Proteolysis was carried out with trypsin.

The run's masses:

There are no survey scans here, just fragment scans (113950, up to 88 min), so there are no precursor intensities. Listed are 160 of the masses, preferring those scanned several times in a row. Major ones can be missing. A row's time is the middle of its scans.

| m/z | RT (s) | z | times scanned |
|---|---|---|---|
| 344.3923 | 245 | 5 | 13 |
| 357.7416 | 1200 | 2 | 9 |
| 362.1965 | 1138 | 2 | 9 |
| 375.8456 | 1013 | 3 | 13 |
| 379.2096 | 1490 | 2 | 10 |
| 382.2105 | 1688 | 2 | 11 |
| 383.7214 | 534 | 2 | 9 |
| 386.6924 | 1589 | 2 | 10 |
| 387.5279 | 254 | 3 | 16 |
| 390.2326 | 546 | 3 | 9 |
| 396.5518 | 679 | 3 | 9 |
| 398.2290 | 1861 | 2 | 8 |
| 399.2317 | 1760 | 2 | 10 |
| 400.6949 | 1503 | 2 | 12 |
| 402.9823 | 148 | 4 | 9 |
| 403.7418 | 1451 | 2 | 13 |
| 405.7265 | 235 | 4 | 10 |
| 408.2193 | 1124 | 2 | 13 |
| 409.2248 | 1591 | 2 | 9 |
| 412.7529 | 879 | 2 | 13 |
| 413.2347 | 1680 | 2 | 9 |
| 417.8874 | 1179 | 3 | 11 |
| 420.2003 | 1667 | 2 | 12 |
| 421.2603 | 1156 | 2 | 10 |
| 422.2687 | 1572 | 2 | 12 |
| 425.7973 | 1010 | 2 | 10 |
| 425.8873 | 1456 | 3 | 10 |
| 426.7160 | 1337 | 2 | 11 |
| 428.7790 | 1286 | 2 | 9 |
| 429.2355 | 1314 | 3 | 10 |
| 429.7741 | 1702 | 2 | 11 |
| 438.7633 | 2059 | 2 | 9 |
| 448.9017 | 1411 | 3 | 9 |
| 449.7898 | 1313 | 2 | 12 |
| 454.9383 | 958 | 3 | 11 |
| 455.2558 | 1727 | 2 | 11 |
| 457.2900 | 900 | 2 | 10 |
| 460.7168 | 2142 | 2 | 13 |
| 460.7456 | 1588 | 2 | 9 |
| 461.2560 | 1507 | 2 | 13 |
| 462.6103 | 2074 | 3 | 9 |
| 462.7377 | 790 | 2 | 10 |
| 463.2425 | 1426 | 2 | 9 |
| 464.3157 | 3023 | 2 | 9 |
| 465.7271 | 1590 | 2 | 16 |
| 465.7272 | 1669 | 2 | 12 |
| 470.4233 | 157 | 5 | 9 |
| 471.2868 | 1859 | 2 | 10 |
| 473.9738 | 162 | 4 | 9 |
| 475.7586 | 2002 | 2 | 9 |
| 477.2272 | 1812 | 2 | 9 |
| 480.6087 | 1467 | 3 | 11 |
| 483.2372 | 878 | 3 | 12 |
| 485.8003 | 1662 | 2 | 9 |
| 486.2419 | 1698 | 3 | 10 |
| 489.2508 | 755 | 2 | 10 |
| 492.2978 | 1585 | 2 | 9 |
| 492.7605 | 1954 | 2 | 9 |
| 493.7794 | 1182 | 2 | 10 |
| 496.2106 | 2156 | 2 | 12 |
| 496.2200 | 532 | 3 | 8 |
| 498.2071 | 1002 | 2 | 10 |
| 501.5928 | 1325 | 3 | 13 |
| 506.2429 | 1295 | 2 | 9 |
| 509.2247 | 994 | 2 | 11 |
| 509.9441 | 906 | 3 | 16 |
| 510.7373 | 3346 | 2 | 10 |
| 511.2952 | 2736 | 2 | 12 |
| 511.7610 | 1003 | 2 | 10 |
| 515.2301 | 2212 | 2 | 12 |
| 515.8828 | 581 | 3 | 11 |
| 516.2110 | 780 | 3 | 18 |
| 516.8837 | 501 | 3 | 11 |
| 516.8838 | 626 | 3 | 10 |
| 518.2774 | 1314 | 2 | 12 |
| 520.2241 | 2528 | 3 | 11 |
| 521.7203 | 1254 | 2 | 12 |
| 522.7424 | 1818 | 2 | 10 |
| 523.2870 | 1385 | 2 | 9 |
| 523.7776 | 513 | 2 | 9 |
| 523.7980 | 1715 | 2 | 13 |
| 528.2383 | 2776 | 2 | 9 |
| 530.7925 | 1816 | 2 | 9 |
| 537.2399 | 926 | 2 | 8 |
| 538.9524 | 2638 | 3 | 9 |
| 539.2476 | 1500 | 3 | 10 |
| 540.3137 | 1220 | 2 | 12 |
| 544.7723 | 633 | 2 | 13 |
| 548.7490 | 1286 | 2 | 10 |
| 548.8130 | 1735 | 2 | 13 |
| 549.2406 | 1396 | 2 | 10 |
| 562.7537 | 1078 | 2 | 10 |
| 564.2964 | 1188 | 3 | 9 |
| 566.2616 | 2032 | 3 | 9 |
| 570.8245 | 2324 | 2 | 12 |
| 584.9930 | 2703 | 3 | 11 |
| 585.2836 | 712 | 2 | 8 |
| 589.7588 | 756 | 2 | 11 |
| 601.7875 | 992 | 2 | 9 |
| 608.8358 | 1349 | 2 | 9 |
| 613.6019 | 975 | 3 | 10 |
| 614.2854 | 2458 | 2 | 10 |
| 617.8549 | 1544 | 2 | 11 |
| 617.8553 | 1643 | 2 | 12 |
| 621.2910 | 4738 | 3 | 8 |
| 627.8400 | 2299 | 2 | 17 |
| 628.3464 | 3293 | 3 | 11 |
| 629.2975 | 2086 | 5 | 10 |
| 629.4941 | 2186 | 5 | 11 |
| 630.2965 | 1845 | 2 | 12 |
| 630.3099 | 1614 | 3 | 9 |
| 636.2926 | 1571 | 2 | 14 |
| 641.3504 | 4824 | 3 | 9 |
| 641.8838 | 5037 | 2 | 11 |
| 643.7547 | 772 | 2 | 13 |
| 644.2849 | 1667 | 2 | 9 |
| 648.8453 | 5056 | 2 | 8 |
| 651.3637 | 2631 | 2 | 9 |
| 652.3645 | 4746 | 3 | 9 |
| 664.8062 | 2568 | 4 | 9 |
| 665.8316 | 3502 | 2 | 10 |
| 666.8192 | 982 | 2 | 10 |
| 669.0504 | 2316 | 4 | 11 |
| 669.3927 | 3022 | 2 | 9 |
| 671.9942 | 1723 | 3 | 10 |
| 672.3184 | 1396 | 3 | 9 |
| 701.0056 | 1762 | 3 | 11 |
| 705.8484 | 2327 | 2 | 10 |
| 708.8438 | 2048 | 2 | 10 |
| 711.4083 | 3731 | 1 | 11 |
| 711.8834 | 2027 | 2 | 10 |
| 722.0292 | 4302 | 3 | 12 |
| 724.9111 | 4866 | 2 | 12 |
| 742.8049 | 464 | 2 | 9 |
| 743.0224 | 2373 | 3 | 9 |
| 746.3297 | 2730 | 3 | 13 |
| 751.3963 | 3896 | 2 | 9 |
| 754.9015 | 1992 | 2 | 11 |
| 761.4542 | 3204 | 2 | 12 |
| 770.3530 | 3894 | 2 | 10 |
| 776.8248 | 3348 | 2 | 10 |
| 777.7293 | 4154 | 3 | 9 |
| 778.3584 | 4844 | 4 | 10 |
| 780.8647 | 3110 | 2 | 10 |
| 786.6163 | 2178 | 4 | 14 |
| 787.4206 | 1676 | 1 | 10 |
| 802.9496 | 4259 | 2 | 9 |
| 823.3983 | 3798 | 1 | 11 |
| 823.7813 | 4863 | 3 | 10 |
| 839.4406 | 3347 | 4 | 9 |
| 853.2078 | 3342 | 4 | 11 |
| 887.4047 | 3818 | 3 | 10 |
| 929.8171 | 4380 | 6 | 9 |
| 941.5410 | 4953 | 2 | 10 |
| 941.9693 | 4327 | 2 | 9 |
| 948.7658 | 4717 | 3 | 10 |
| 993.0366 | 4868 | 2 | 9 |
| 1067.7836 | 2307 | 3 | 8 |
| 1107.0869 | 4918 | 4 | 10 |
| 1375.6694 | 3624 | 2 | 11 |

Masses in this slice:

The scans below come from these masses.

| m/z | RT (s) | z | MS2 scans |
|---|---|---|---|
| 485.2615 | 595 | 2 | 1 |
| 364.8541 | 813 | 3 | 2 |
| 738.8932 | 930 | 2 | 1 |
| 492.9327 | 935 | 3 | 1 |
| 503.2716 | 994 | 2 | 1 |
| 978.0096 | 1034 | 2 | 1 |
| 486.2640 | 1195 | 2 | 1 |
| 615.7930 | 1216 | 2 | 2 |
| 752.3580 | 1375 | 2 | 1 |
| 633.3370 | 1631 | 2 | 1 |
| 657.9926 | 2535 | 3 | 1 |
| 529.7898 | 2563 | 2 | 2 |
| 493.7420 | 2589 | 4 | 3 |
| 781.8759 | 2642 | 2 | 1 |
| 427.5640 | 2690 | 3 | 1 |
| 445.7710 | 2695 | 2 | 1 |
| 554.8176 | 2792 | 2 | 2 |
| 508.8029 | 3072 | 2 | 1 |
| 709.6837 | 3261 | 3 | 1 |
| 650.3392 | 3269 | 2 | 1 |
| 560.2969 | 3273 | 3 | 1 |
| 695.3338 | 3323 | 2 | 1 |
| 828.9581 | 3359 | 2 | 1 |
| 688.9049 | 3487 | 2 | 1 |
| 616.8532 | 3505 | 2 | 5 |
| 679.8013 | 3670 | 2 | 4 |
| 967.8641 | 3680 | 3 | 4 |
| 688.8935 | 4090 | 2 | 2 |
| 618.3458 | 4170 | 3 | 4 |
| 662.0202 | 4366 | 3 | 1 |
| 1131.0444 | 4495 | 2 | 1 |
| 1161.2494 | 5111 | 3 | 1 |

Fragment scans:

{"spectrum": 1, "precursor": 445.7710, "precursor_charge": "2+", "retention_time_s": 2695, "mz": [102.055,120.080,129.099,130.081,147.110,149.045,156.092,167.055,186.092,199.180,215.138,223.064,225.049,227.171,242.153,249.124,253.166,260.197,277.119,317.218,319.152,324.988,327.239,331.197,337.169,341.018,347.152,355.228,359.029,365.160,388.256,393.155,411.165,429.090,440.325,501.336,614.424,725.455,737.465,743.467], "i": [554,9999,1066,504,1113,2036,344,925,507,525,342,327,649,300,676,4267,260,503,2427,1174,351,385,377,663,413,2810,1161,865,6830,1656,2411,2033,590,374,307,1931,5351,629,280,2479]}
Interpretation: FELIAGLK
Reliability: 99%
Alternative assignments: none found
Marked peaks: 260.197: y2+, 317.218: y3+, 388.256: y4+, 501.336: y5+, 614.424: y6+, 743.467: y7+, 277.119: b2+, 725.455: y7-H2O+, 249.124: a2+, 102.055: Imm-E, 120.080: Imm-F

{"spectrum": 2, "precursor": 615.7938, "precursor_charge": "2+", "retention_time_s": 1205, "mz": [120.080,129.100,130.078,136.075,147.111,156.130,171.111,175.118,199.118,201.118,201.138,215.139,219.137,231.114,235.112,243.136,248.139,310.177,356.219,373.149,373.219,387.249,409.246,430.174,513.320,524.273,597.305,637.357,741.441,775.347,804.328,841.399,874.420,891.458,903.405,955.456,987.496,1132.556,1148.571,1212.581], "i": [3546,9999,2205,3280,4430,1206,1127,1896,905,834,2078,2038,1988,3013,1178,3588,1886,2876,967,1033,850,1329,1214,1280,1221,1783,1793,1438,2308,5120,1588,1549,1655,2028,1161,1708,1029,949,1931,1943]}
Interpretation: QFNGM(+15.99)IDVYK
Reliability: 99%
Alternative assignments: none found
Marked peaks: 147.111: y1+, 310.177: y2+, 409.246: y3+, 524.273: y4+, 637.357: y5+, 955.456: y8+, 891.458: y8-CH4SO+, 373.149: b3-NH3+, 430.174: b4-NH3+, 804.328: b7-H2O+, 903.405: b8-H2O+, 248.139: a2+, 120.080: Imm-F, 136.075: Imm-Y

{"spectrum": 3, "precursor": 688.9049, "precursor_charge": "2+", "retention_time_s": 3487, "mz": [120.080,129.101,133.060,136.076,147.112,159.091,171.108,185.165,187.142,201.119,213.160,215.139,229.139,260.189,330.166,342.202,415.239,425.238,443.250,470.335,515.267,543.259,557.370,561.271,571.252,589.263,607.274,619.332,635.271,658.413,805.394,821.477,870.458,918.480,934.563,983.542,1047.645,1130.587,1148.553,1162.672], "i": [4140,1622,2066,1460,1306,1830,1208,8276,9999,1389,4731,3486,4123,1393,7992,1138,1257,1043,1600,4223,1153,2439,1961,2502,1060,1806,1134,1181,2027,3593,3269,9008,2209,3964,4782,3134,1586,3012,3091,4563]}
Interpretation: TLDLLYTSPILK
Reliability: 99%
Alternative assignments: none found
Marked peaks: 147.112: y1+, 470.335: y4+, 557.370: y5+, 658.413: y6+, 821.477: y7+, 934.563: y8+, 1047.645: y9+, 1162.672: y10+, 215.139: b2+, 330.166: b3+, 443.250: b4+, 129.101: y1-H2O+, 425.238: b4-H2O+, 187.142: a2+, 342.202: int. LDL, 136.076: Imm-Y

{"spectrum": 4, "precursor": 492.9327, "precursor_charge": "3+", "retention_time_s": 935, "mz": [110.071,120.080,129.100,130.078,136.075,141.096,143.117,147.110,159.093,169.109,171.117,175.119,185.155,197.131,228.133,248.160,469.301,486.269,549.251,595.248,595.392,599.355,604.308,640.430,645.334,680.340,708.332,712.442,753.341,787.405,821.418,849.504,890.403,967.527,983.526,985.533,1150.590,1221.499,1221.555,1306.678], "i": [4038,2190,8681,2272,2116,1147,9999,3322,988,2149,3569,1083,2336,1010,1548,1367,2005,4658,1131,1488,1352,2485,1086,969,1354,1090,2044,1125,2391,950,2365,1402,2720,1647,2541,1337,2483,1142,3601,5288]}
Interpretation: AVGVADDHILPGNAK
Reliability: 99%
Alternative assignments: none found
Marked peaks: 147.110: y1+, 486.269: y5+, 599.355: y6+, 712.442: y7+, 849.504: y8+, 1150.590: y11+, 1306.678: y13+, 228.133: b3+, 645.334: y13-NH3++, 143.117: a2+, 110.071: Imm-H
Probably mixed in: SGIPAYHGFDGETK (3+), giving 248.160: y2+, 549.251: y5+, 753.341: y7+, 890.403: y8+, 1221.555: y11+

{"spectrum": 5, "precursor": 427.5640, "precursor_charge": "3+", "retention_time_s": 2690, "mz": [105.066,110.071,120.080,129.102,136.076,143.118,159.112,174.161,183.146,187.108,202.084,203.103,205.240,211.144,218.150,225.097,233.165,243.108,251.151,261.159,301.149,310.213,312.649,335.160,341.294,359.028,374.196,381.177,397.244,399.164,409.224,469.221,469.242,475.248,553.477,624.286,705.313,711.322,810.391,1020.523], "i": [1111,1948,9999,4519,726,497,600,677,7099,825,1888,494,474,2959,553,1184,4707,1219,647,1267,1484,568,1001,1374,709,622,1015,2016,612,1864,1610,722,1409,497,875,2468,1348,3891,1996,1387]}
Interpretation: FLPIVSPFHSH
Reliability: 99%
Alternative assignments: none found
Marked peaks: 243.108: y2+, 624.286: y5+, 312.649: y5++, 711.322: y6+, 810.391: y7+, 1020.523: y9+, 261.159: b2+, 225.097: y2-H2O+, 233.165: a2+, 159.112: int. VS-CO, 187.108: int. VS, 211.144: int. LP, 310.213: int. PIV, 397.244: int. PIVS, 469.221: int. SPFH, 110.071: Imm-H, 120.080: Imm-F

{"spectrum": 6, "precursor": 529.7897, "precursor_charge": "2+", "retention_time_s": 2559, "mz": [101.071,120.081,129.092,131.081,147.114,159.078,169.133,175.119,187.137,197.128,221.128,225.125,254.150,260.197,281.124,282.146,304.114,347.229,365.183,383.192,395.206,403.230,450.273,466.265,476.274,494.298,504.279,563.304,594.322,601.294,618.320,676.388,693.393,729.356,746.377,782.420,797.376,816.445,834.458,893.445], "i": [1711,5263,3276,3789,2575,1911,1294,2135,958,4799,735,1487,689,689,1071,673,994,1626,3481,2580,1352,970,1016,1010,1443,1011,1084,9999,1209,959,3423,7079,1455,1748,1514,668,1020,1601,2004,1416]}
Interpretation: PVGTDLETVK
Reliability: 70%
Alternative assignments: none of these, probability 30%
Marked peaks: 147.114: y1+, 347.229: y3+, 476.274: y4+, 197.128: b2+, 254.150: b3+, 169.133: a2+

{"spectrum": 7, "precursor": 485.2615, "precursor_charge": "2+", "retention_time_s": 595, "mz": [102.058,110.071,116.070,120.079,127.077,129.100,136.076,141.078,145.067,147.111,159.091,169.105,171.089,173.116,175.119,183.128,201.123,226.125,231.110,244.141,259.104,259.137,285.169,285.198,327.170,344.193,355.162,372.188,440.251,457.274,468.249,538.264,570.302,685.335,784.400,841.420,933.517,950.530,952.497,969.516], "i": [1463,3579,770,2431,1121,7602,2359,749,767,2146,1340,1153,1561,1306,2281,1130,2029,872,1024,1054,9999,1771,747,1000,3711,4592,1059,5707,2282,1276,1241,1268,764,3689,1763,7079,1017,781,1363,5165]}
Interpretation: KGVFFSER
Reliability: 99%
Alternative assignments: none found
Marked peaks: 175.119: y1+, 538.264: y4+, 685.335: y5+, 784.400: y6+, 841.420: y7+, 285.198: b3+, 969.516: precursor+, 120.079: Imm-F

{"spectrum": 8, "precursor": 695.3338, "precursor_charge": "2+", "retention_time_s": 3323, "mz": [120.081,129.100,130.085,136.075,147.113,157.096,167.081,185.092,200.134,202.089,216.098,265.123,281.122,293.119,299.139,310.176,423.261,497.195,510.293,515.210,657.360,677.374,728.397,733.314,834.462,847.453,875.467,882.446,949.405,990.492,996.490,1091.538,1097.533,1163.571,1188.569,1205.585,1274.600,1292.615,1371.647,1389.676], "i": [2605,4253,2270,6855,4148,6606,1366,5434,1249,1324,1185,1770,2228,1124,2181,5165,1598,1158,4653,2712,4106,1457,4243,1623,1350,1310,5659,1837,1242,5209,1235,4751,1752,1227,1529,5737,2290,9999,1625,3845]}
Interpretation: PSNTDFAFSLYK
Reliability: 99%
Alternative assignments: none found
Marked peaks: 147.113: y1+, 310.176: y2+, 423.261: y3+, 510.293: y4+, 657.360: y5+, 728.397: y6+, 875.467: y7+, 990.492: y8+, 1091.538: y9+, 1205.585: y10+, 1292.615: y11+, 185.092: b2+, 515.210: b5+, 733.314: b7+, 130.085: y1-NH3+, 1274.600: y11-H2O+, 167.081: b2-H2O+, 281.122: b3-H2O+, 497.195: b5-H2O+, 949.405: b9-H2O+, 157.096: a2+, 1389.676: precursor+, 216.098: int. NT, 120.081: Imm-F, 136.075: Imm-Y

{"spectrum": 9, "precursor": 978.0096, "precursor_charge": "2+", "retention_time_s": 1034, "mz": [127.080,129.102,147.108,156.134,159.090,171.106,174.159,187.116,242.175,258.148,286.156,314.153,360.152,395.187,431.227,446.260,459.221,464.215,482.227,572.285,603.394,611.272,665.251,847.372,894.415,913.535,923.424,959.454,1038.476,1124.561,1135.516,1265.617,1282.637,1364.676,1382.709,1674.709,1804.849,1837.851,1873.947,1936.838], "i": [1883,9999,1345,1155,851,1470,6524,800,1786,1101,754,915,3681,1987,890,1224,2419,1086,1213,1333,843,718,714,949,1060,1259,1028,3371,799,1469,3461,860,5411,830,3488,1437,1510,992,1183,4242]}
Interpretation: SSNAVIVGTGNVNHDELVK via the M+2 peak
Reliability: 60%
Alternative assignments: none of these, probability 40%
Marked peaks: 1124.561: y10+, 1282.637: y12+, 360.152: b4+, 459.221: b5+, 129.102: y1-H2O+, 1265.617: y12-NH3+, 1364.676: y13-NH3+, 431.227: a5+

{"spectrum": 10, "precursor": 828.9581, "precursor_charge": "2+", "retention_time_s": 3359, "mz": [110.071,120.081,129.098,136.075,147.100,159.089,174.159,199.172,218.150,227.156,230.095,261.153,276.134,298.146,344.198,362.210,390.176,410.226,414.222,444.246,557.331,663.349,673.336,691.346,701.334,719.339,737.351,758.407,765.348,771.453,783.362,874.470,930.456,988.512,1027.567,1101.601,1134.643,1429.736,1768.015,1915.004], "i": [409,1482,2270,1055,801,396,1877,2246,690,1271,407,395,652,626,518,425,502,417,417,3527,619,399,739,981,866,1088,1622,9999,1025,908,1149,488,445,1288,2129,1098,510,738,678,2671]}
Interpretation: LLGGDVINMSVIPEAK via the M+1 peak
Reliability: 90%
Alternative assignments: none found
Marked peaks: 218.150: y2+, 444.246: y4+, 557.331: y5+, 874.470: y8+, 988.512: y9+, 1101.601: y10+, 1429.736: y14+

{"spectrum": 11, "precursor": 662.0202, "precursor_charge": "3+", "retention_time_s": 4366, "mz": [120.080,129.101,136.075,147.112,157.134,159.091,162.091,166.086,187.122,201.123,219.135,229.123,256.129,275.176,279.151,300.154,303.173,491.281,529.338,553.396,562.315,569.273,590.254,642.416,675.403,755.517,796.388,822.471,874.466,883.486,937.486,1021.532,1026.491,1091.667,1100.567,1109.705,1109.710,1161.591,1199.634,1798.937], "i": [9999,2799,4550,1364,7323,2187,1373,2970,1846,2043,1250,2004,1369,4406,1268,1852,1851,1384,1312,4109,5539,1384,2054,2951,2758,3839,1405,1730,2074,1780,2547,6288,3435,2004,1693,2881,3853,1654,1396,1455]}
Interpretation: AIDINKEVYDFLATATAK via the M+1 peak
Reliability: 99%
Alternative assignments: none found
Marked peaks: 147.112: y1+, 491.281: y5+, 562.315: y6+, 675.403: y7+, 822.471: y8+, 937.486: y9+, 1100.567: y10+, 1199.634: y11+, 1798.937: y16+, 300.154: b3+, 883.486: b8+, 1161.591: b10+, 129.101: y1-H2O+, 201.123: y2-NH3+, 157.134: a2+, 120.080: Imm-F, 136.075: Imm-Y

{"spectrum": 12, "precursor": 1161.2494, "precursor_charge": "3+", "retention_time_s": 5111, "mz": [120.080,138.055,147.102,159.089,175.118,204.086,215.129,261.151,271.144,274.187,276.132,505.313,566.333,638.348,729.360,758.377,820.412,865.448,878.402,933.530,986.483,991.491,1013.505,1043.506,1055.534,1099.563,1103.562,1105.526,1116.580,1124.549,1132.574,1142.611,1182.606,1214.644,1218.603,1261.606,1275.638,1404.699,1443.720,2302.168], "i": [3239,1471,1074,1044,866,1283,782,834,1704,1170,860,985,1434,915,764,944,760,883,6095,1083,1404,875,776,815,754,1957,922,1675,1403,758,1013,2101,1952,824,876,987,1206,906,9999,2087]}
Interpretation: FQPPDFTSIEVLTFTGSGIPAGINIPNYDDVR via the M+1 peak
Reliability: 90%
Alternative assignments: none found
Marked peaks: 175.118: y1+, 274.187: y2+, 878.402: y7+, 991.491: y8+, 1105.526: y9+, 1218.603: y10+, 1275.638: y11+, 1443.720: y13+, 276.132: b2+, 1261.606: b11+, 2302.168: y22-NH3+, 120.080: Imm-F

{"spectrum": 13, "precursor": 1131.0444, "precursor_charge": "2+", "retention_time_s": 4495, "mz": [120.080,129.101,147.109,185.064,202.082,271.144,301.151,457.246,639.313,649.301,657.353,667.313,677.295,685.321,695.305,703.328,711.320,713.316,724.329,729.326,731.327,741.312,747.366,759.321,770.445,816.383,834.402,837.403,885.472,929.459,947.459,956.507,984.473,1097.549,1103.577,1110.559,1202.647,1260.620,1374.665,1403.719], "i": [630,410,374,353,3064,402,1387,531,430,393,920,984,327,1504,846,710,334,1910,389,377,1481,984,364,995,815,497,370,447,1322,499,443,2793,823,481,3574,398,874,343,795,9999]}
Interpretation: TAGGFPDQINYIFLGDYVDR
Reliability: 90%
Alternative assignments: none found
Marked peaks: 667.313: y5+, 724.329: y6+, 837.403: y7+, 984.473: y8+, 1097.549: y9+, 1260.620: y10+, 1374.665: y11+, 649.301: y5-H2O+, 120.080: Imm-F

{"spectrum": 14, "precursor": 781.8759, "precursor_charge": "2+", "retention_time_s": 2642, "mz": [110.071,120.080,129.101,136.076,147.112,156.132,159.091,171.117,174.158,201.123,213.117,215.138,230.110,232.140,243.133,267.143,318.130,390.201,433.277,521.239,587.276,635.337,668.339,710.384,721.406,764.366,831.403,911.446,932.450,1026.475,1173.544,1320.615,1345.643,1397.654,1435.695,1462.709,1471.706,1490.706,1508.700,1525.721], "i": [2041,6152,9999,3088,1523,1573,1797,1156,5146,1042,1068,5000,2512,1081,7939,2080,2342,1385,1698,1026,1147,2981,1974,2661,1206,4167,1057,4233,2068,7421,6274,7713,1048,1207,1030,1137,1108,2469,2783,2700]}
Interpretation: IEFFDFESDTGKK
Reliability: 99%
Alternative assignments: none found
Marked peaks: 147.112: y1+, 433.277: y4+, 635.337: y6+, 911.446: y8+, 1026.475: y9+, 1173.544: y10+, 587.276: y10++, 1320.615: y11+, 243.133: b2+, 390.201: b3+, 129.101: y1-H2O+, 215.138: a2+, 120.080: Imm-F

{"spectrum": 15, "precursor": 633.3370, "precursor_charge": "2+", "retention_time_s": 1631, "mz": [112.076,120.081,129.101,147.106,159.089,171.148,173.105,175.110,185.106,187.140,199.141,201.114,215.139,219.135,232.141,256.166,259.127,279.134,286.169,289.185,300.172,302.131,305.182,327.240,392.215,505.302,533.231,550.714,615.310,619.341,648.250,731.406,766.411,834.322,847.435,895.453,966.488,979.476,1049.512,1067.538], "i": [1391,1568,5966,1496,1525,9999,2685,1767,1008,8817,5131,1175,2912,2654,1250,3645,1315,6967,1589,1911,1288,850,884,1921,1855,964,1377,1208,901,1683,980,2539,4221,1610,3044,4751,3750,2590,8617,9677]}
Interpretation: VVTAEFNLSSAK
Reliability: 90%
Alternative assignments: none found
Marked peaks: 305.182: y3+, 392.215: y4+, 505.302: y5+, 619.341: y6+, 766.411: y7+, 895.453: y8+, 966.488: y9+, 1067.538: y10+, 199.141: b2+, 171.148: a2+, 120.081: Imm-F

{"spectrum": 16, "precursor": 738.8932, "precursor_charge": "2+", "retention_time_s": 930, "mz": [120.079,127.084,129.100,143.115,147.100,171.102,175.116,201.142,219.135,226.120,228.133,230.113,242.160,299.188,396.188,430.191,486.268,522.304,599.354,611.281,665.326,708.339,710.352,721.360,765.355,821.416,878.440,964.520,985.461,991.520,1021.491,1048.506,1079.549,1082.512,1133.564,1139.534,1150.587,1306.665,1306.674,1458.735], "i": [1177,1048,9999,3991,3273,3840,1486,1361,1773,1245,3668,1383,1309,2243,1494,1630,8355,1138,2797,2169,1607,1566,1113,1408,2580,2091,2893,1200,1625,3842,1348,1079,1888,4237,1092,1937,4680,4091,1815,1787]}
The same neutral mass as scan 4, in a different charge state and at about the same time. Shared peaks include scan 4's b3+, y5+, y6+, y11+ and y13+.
Interpretation: AVGVADDHILPGNAK
Reliability: 99%
Alternative assignments: none found
Marked peaks: 486.268: y5+, 599.354: y6+, 964.520: y9+, 1079.549: y10+, 1150.587: y11+, 1306.674: y13+, 228.133: b3+, 765.355: b8+, 878.440: b9+, 991.520: b10+, 1133.564: y11-NH3+

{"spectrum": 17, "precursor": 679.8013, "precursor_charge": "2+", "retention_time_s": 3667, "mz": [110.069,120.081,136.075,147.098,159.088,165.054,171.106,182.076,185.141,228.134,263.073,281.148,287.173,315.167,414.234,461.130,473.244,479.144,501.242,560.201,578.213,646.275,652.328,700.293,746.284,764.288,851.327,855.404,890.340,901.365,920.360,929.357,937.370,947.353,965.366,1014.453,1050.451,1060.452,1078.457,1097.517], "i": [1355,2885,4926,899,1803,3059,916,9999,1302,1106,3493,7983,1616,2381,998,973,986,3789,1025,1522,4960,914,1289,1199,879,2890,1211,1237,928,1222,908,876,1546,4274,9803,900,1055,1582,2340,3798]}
Interpretation: DM(+15.99)TDVWSGGIVY
Reliability: 99%
Alternative assignments: none found
Marked peaks: 281.148: y2+, 263.073: b2+, 479.144: b4+, 578.213: b5+, 764.288: b6+, 851.327: b7+, 965.366: b9+, 1078.457: b10+, 461.130: b4-H2O+, 560.201: b5-H2O+, 700.293: b6-CH4SO+, 746.284: b6-H2O+, 890.340: b8-H2O+, 901.365: b9-CH4SO+, 947.353: b9-H2O+, 1014.453: b10-CH4SO+, 1060.452: b10-H2O+, 937.370: a9+, 1050.451: a10+, 228.134: int. GGI, 315.167: int. SGGI, 136.075: Imm-Y

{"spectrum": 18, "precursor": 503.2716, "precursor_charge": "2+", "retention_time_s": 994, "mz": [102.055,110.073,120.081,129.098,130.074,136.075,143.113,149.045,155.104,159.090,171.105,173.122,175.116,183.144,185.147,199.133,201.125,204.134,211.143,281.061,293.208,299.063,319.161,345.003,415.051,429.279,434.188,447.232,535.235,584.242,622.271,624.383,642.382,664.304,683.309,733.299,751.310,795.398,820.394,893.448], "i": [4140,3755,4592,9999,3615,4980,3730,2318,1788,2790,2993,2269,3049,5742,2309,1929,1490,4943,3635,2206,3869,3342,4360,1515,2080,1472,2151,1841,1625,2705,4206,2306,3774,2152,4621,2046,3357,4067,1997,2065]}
Interpretation: not identified

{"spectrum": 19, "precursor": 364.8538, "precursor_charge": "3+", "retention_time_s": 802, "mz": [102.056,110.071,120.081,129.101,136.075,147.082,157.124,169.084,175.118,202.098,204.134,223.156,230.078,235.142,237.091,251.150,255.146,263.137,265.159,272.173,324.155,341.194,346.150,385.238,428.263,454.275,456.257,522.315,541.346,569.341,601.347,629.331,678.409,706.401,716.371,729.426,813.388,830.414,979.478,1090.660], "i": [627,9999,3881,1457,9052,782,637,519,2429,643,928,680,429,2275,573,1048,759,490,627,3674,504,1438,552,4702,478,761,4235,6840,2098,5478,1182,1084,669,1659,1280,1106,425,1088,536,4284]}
Interpretation: YVNDFLHGK
Reliability: 99%
Alternative assignments: none found
Marked peaks: 204.134: y2+, 341.194: y3+, 454.275: y4+, 601.347: y5+, 716.371: y6+, 830.414: y7+, 263.137: b2+, 129.101: y1-H2O+, 813.388: y7-NH3+, 235.142: a2+, 223.156: int. LH-CO, 230.078: int. ND, 251.150: int. LH, 110.071: Imm-H, 120.081: Imm-F, 136.075: Imm-Y
Probably mixed in: RIDALHLPR (3+), giving 175.118: y1+, 272.173: y2+, 456.257: b4+, 522.315: y4+, 569.341: b5+, 706.401: b6+

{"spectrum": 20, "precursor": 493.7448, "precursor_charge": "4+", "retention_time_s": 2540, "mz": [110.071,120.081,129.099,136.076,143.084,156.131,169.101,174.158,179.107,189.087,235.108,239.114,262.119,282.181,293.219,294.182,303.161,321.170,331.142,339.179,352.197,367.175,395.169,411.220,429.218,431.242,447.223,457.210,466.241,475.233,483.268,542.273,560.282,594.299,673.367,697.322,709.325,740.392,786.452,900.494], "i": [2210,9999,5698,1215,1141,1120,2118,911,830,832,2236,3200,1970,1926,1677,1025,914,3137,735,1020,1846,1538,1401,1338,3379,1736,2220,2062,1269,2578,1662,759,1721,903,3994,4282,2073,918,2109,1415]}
Interpretation: THLGGQDFDTNLLEHFK
Reliability: 99%
Alternative assignments: none found
Marked peaks: 294.182: y2+, 431.242: y3+, 560.282: y4+, 673.367: y5+, 786.452: y6+, 900.494: y7+, 239.114: b2+, 352.197: b3+, 466.241: b5+, 594.299: b6+, 709.325: b7+, 542.273: y4-H2O+, 110.071: Imm-H, 120.081: Imm-F

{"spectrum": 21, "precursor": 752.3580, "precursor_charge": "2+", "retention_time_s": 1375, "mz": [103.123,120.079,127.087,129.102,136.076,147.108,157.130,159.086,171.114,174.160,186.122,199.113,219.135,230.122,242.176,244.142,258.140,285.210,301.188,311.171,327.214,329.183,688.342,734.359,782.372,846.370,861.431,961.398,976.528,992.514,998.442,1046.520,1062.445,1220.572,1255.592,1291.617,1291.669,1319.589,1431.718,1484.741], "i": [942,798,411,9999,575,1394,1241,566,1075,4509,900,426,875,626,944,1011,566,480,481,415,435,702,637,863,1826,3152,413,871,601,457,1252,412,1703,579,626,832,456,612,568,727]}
Interpretation: IASGITDPYEM(+15.99)YK
Reliability: 75%
Alternative assignments: IASGITDP(+15.99)YEMYK, probability 15%
The peaks do not settle the modification site.
Marked peaks for the leading candidate: 846.370: y6+, 961.398: y7+, 1062.445: y8+, 1319.589: y11+, 329.183: b4+, 129.102: y1-H2O+, 782.372: y6-CH4SO+, 998.442: y8-CH4SO+, 1255.592: y11-CH4SO+, 311.171: b4-H2O+, 301.188: a4+, 136.076: Imm-Y

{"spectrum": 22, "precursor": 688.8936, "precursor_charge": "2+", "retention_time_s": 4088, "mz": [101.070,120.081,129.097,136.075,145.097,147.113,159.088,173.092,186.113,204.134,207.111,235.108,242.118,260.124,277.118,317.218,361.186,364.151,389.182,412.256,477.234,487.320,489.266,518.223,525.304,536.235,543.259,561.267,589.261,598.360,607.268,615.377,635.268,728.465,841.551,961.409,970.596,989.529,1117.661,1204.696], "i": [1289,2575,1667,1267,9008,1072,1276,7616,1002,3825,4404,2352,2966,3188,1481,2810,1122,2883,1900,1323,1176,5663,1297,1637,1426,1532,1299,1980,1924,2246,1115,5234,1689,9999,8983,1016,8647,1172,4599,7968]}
Interpretation: TASFEIIQGLLGK
Reliability: 99%
Alternative assignments: none found
Marked peaks: 147.113: y1+, 204.134: y2+, 317.218: y3+, 487.320: y5+, 615.377: y6+, 728.465: y7+, 841.551: y8+, 970.596: y9+, 1117.661: y10+, 1204.696: y11+, 173.092: b2+, 260.124: b3+, 536.235: b5+, 598.360: y6-NH3+, 389.182: b4-H2O+, 518.223: b5-H2O+, 145.097: a2+, 207.111: int. SF-CO, 235.108: int. SF, 277.118: int. FE, 364.151: int. SFE, 412.256: int. IIQG, 477.234: int. SFEI, 101.070: Imm-Q, 120.081: Imm-F

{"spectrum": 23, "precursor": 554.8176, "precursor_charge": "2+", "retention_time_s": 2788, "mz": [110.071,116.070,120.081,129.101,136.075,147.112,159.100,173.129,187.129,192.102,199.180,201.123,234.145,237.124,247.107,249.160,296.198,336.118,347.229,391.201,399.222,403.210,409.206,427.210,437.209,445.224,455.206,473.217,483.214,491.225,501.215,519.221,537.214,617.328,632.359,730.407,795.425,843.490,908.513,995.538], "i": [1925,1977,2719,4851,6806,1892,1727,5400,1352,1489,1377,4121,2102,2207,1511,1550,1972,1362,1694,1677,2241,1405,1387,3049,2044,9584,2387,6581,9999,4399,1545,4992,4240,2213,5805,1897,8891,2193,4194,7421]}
Interpretation: ISLYGDLLSK
Reliability: 99%
Alternative assignments: none found
Marked peaks: 147.112: y1+, 234.145: y2+, 347.229: y3+, 632.359: y6+, 795.425: y7+, 908.513: y8+, 995.538: y9+, 201.123: b2+, 129.101: y1-H2O+, 296.198: b3-H2O+, 173.129: a2+, 336.118: int. YGD, 399.222: int. GDLL, 136.075: Imm-Y

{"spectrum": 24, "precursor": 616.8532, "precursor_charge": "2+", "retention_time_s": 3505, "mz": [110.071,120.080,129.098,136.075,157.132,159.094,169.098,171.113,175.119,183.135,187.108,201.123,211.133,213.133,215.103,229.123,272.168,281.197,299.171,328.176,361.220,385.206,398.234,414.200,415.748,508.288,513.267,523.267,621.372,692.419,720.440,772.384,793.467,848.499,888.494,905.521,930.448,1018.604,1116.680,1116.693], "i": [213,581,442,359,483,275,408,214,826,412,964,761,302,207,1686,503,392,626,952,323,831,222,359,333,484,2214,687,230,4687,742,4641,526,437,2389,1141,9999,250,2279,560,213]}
Interpretation: VDIGQVIFSVR
Reliability: 99%
Alternative assignments: none found
Marked peaks: 175.119: y1+, 361.220: y3+, 508.288: y4+, 621.372: y5+, 720.440: y6+, 848.499: y7+, 905.521: y8+, 1018.604: y9+, 215.103: b2+, 385.206: b4+, 513.267: b5+, 415.748: y7-H2O++, 888.494: y8-NH3+, 187.108: a2+, 171.113: int. IG, 299.171: int. IGQ, 414.200: int. DIGQ, 120.080: Imm-F

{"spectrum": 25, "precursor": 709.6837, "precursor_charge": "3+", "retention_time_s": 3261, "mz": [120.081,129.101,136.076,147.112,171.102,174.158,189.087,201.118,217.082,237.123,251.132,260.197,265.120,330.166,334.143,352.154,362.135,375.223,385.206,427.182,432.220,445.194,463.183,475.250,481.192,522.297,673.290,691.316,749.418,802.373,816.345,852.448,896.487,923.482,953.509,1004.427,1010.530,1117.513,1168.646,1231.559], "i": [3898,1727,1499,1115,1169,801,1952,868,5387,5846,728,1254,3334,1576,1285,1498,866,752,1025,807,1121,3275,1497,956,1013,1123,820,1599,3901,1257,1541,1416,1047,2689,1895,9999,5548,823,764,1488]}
Interpretation: STSRPGTDSDIGGFGGLFDLK
Reliability: 99%
Alternative assignments: none found
Marked peaks: 147.112: y1+, 260.197: y2+, 375.223: y3+, 522.297: y4+, 749.418: y7+, 896.487: y8+, 953.509: y9+, 1010.530: y10+, 189.087: b2+, 432.220: b4+, 802.373: b8+, 1004.427: b10+, 1117.513: b11+, 1231.559: b13+, 129.101: y1-H2O+, 217.082: int. TD, 120.081: Imm-F

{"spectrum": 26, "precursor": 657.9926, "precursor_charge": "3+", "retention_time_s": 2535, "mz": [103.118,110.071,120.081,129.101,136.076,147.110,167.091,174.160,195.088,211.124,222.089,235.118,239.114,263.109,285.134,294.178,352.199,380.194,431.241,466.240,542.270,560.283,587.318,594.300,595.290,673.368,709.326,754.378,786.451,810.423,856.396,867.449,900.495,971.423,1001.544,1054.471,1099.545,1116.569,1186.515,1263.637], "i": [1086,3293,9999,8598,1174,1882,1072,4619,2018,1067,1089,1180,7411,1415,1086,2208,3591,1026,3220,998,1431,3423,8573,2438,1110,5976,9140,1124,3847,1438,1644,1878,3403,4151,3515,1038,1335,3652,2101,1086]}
The same neutral mass as scan 20, at another charge and at about the same time. Recurring here: scan 20's b6+, b7+, y2+, y3+, y4+, y5+, y6+ and y7+.
Interpretation: THLGGQDFDTNLLEHFK
Reliability: 99%
Alternative assignments: none found
Marked peaks: 294.178: y2+, 431.241: y3+, 560.283: y4+, 673.368: y5+, 786.451: y6+, 900.495: y7+, 1001.544: y8+, 1116.569: y9+, 1263.637: y10+, 239.114: b2+, 352.199: b3+, 466.240: b5+, 594.300: b6+, 709.326: b7+, 856.396: b8+, 971.423: b9+, 1186.515: b11+, 542.270: y4-H2O+, 1099.545: y9-NH3+, 285.134: int. HF, 380.194: int. LEH, 110.071: Imm-H, 120.081: Imm-F

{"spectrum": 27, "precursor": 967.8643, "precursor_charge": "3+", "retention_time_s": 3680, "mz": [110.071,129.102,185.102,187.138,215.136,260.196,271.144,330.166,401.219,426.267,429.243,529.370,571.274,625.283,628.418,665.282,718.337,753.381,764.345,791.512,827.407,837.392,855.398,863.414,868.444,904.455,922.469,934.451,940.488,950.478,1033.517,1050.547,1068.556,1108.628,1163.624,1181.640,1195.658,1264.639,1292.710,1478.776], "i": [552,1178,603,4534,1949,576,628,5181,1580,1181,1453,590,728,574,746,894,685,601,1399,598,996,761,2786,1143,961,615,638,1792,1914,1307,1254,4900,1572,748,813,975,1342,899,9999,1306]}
Interpretation: TIDVPSLKPEESVTIPSDTTYVVAVLK
Reliability: 90%
Alternative assignments: none found
Marked peaks: 260.196: y2+, 529.370: y5+, 791.512: y7+, 1108.628: y10+, 1195.658: y11+, 1292.710: y12+, 215.136: b2+, 330.166: b3+, 129.102: y1-H2O+, 1478.776: b14-H2O+, 665.282: int. PSDTTY

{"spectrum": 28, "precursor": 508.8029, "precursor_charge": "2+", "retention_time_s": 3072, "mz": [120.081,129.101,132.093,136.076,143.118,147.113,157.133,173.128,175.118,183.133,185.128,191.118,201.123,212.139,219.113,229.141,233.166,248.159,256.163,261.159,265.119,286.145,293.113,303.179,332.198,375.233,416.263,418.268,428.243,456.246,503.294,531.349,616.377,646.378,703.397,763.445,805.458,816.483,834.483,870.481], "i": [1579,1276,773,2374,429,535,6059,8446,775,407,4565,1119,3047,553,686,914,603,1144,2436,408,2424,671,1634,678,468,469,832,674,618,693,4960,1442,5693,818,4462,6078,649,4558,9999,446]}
Interpretation: SLLGN(+0.98)LGITK
Reliability: 99%
Alternative assignments: none found
Marked peaks: 147.113: y1+, 248.159: y2+, 418.268: y4+, 531.349: y5+, 646.378: y6+, 703.397: y7+, 816.483: y8+, 201.123: b2+, 129.101: y1-H2O+, 173.128: a2+

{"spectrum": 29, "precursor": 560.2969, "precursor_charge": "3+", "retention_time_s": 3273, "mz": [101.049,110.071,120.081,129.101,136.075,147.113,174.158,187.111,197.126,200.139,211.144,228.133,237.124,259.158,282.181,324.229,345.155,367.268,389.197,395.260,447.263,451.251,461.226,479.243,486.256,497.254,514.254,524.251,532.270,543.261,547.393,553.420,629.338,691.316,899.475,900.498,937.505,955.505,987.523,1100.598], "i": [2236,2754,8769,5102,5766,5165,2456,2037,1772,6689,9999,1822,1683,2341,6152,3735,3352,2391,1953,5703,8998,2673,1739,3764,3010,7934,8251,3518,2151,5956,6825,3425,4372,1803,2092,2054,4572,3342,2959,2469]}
Interpretation: NLTSYLSHQIDFLK
Reliability: 90%
Alternative assignments: none found
Marked peaks: 147.113: y1+, 900.498: y7+, 987.523: y8+, 1100.598: y9+, 228.133: b2+, 129.101: y1-H2O+, 200.139: a2+, 110.071: Imm-H, 120.081: Imm-F, 136.075: Imm-Y

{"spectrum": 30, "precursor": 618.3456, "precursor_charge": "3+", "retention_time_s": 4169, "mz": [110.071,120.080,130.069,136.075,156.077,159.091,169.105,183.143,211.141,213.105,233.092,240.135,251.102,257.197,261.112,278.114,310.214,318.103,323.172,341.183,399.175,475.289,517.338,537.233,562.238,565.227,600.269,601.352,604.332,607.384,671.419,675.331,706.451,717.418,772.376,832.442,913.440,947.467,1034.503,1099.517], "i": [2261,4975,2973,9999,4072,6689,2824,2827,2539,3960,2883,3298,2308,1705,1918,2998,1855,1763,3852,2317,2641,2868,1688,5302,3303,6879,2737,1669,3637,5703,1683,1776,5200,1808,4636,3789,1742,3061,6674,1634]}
Interpretation: VPSIPLVLSDDLESIQK
Reliability: 99%
Alternative assignments: none found
Marked peaks: 475.289: y4+, 604.332: y5+, 717.418: y6+, 832.442: y7+, 947.467: y8+, 1034.503: y9+, 607.384: b6+, 706.451: b7+, 310.214: int. PLV

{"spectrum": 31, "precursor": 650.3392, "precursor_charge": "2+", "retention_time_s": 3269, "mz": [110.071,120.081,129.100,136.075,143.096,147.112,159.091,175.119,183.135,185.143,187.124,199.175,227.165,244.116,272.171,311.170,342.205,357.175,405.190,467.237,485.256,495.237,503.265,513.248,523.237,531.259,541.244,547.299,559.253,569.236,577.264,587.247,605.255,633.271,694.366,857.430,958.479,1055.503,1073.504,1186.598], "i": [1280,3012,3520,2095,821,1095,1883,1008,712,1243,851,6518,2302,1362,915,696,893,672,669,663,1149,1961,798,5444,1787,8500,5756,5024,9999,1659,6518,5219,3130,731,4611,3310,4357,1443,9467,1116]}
Interpretation: LLDTYFPQFR
Reliability: 99%
Alternative assignments: none found
Marked peaks: 175.119: y1+, 547.299: y4+, 694.366: y5+, 857.430: y6+, 958.479: y7+, 1073.504: y8+, 1186.598: y9+, 342.205: b3+, 1055.503: y8-H2O+, 120.081: Imm-F, 136.075: Imm-Y

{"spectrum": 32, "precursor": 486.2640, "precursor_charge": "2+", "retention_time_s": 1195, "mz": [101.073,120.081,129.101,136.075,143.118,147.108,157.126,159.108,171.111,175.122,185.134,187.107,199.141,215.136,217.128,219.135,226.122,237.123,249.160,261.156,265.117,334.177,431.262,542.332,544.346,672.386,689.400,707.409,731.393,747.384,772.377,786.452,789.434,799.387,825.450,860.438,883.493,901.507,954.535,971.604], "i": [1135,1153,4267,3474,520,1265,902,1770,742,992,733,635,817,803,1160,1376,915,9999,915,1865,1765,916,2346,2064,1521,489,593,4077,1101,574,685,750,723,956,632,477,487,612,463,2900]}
Interpretation: TYYIGLNK
Reliability: 99%
Alternative assignments: none found
Marked peaks: 261.156: y2+, 431.262: y4+, 544.346: y5+, 707.409: y6+, 265.117: b2+, 129.101: y1-H2O+, 237.123: a2+, 143.118: int. IG-CO, 171.111: int. IG, 334.177: int. YIG, 136.075: Imm-Y

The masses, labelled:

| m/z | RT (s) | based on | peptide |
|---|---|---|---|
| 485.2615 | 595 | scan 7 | KGVFFSER |
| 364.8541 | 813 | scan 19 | YVNDFLHGK |
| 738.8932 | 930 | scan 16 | AVGVADDHILPGNAK |
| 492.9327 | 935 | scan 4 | AVGVADDHILPGNAK |
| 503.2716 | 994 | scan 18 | unassigned |
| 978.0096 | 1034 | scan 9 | SSNAVIVGTGNVNHDELVK via the M+2 peak (uncertain) |
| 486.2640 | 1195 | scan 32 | TYYIGLNK |
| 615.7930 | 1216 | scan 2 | QFNGM(+15.99)IDVYK |
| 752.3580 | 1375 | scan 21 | IASGITDPYEM(+15.99)YK (site uncertain) |
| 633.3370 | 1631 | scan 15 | VVTAEFNLSSAK |
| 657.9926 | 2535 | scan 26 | THLGGQDFDTNLLEHFK |
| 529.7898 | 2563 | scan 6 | PVGTDLETVK (uncertain) |
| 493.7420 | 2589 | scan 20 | THLGGQDFDTNLLEHFK |
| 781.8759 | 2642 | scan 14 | IEFFDFESDTGKK |
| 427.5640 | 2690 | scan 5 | FLPIVSPFHSH |
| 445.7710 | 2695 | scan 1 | FELIAGLK |
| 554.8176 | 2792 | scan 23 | ISLYGDLLSK |
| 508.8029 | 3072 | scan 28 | SLLGN(+0.98)LGITK |
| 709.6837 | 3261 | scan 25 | STSRPGTDSDIGGFGGLFDLK |
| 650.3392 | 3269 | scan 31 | LLDTYFPQFR |
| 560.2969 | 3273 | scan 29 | NLTSYLSHQIDFLK |
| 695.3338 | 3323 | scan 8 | PSNTDFAFSLYK |
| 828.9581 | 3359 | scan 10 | LLGGDVINMSVIPEAK via the M+1 peak |
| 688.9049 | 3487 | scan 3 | TLDLLYTSPILK |
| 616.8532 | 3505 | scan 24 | VDIGQVIFSVR |
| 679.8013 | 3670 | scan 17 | DM(+15.99)TDVWSGGIVY |
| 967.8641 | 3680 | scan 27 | TIDVPSLKPEESVTIPSDTTYVVAVLK |
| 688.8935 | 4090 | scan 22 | TASFEIIQGLLGK |
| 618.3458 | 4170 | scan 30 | VPSIPLVLSDDLESIQK |
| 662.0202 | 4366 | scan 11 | AIDINKEVYDFLATATAK via the M+1 peak |
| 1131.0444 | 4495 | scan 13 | TAGGFPDQINYIFLGDYVDR |
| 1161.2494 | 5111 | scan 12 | FQPPDFTSIEVLTFTGSGIPAGINIPNYDDVR via the M+1 peak |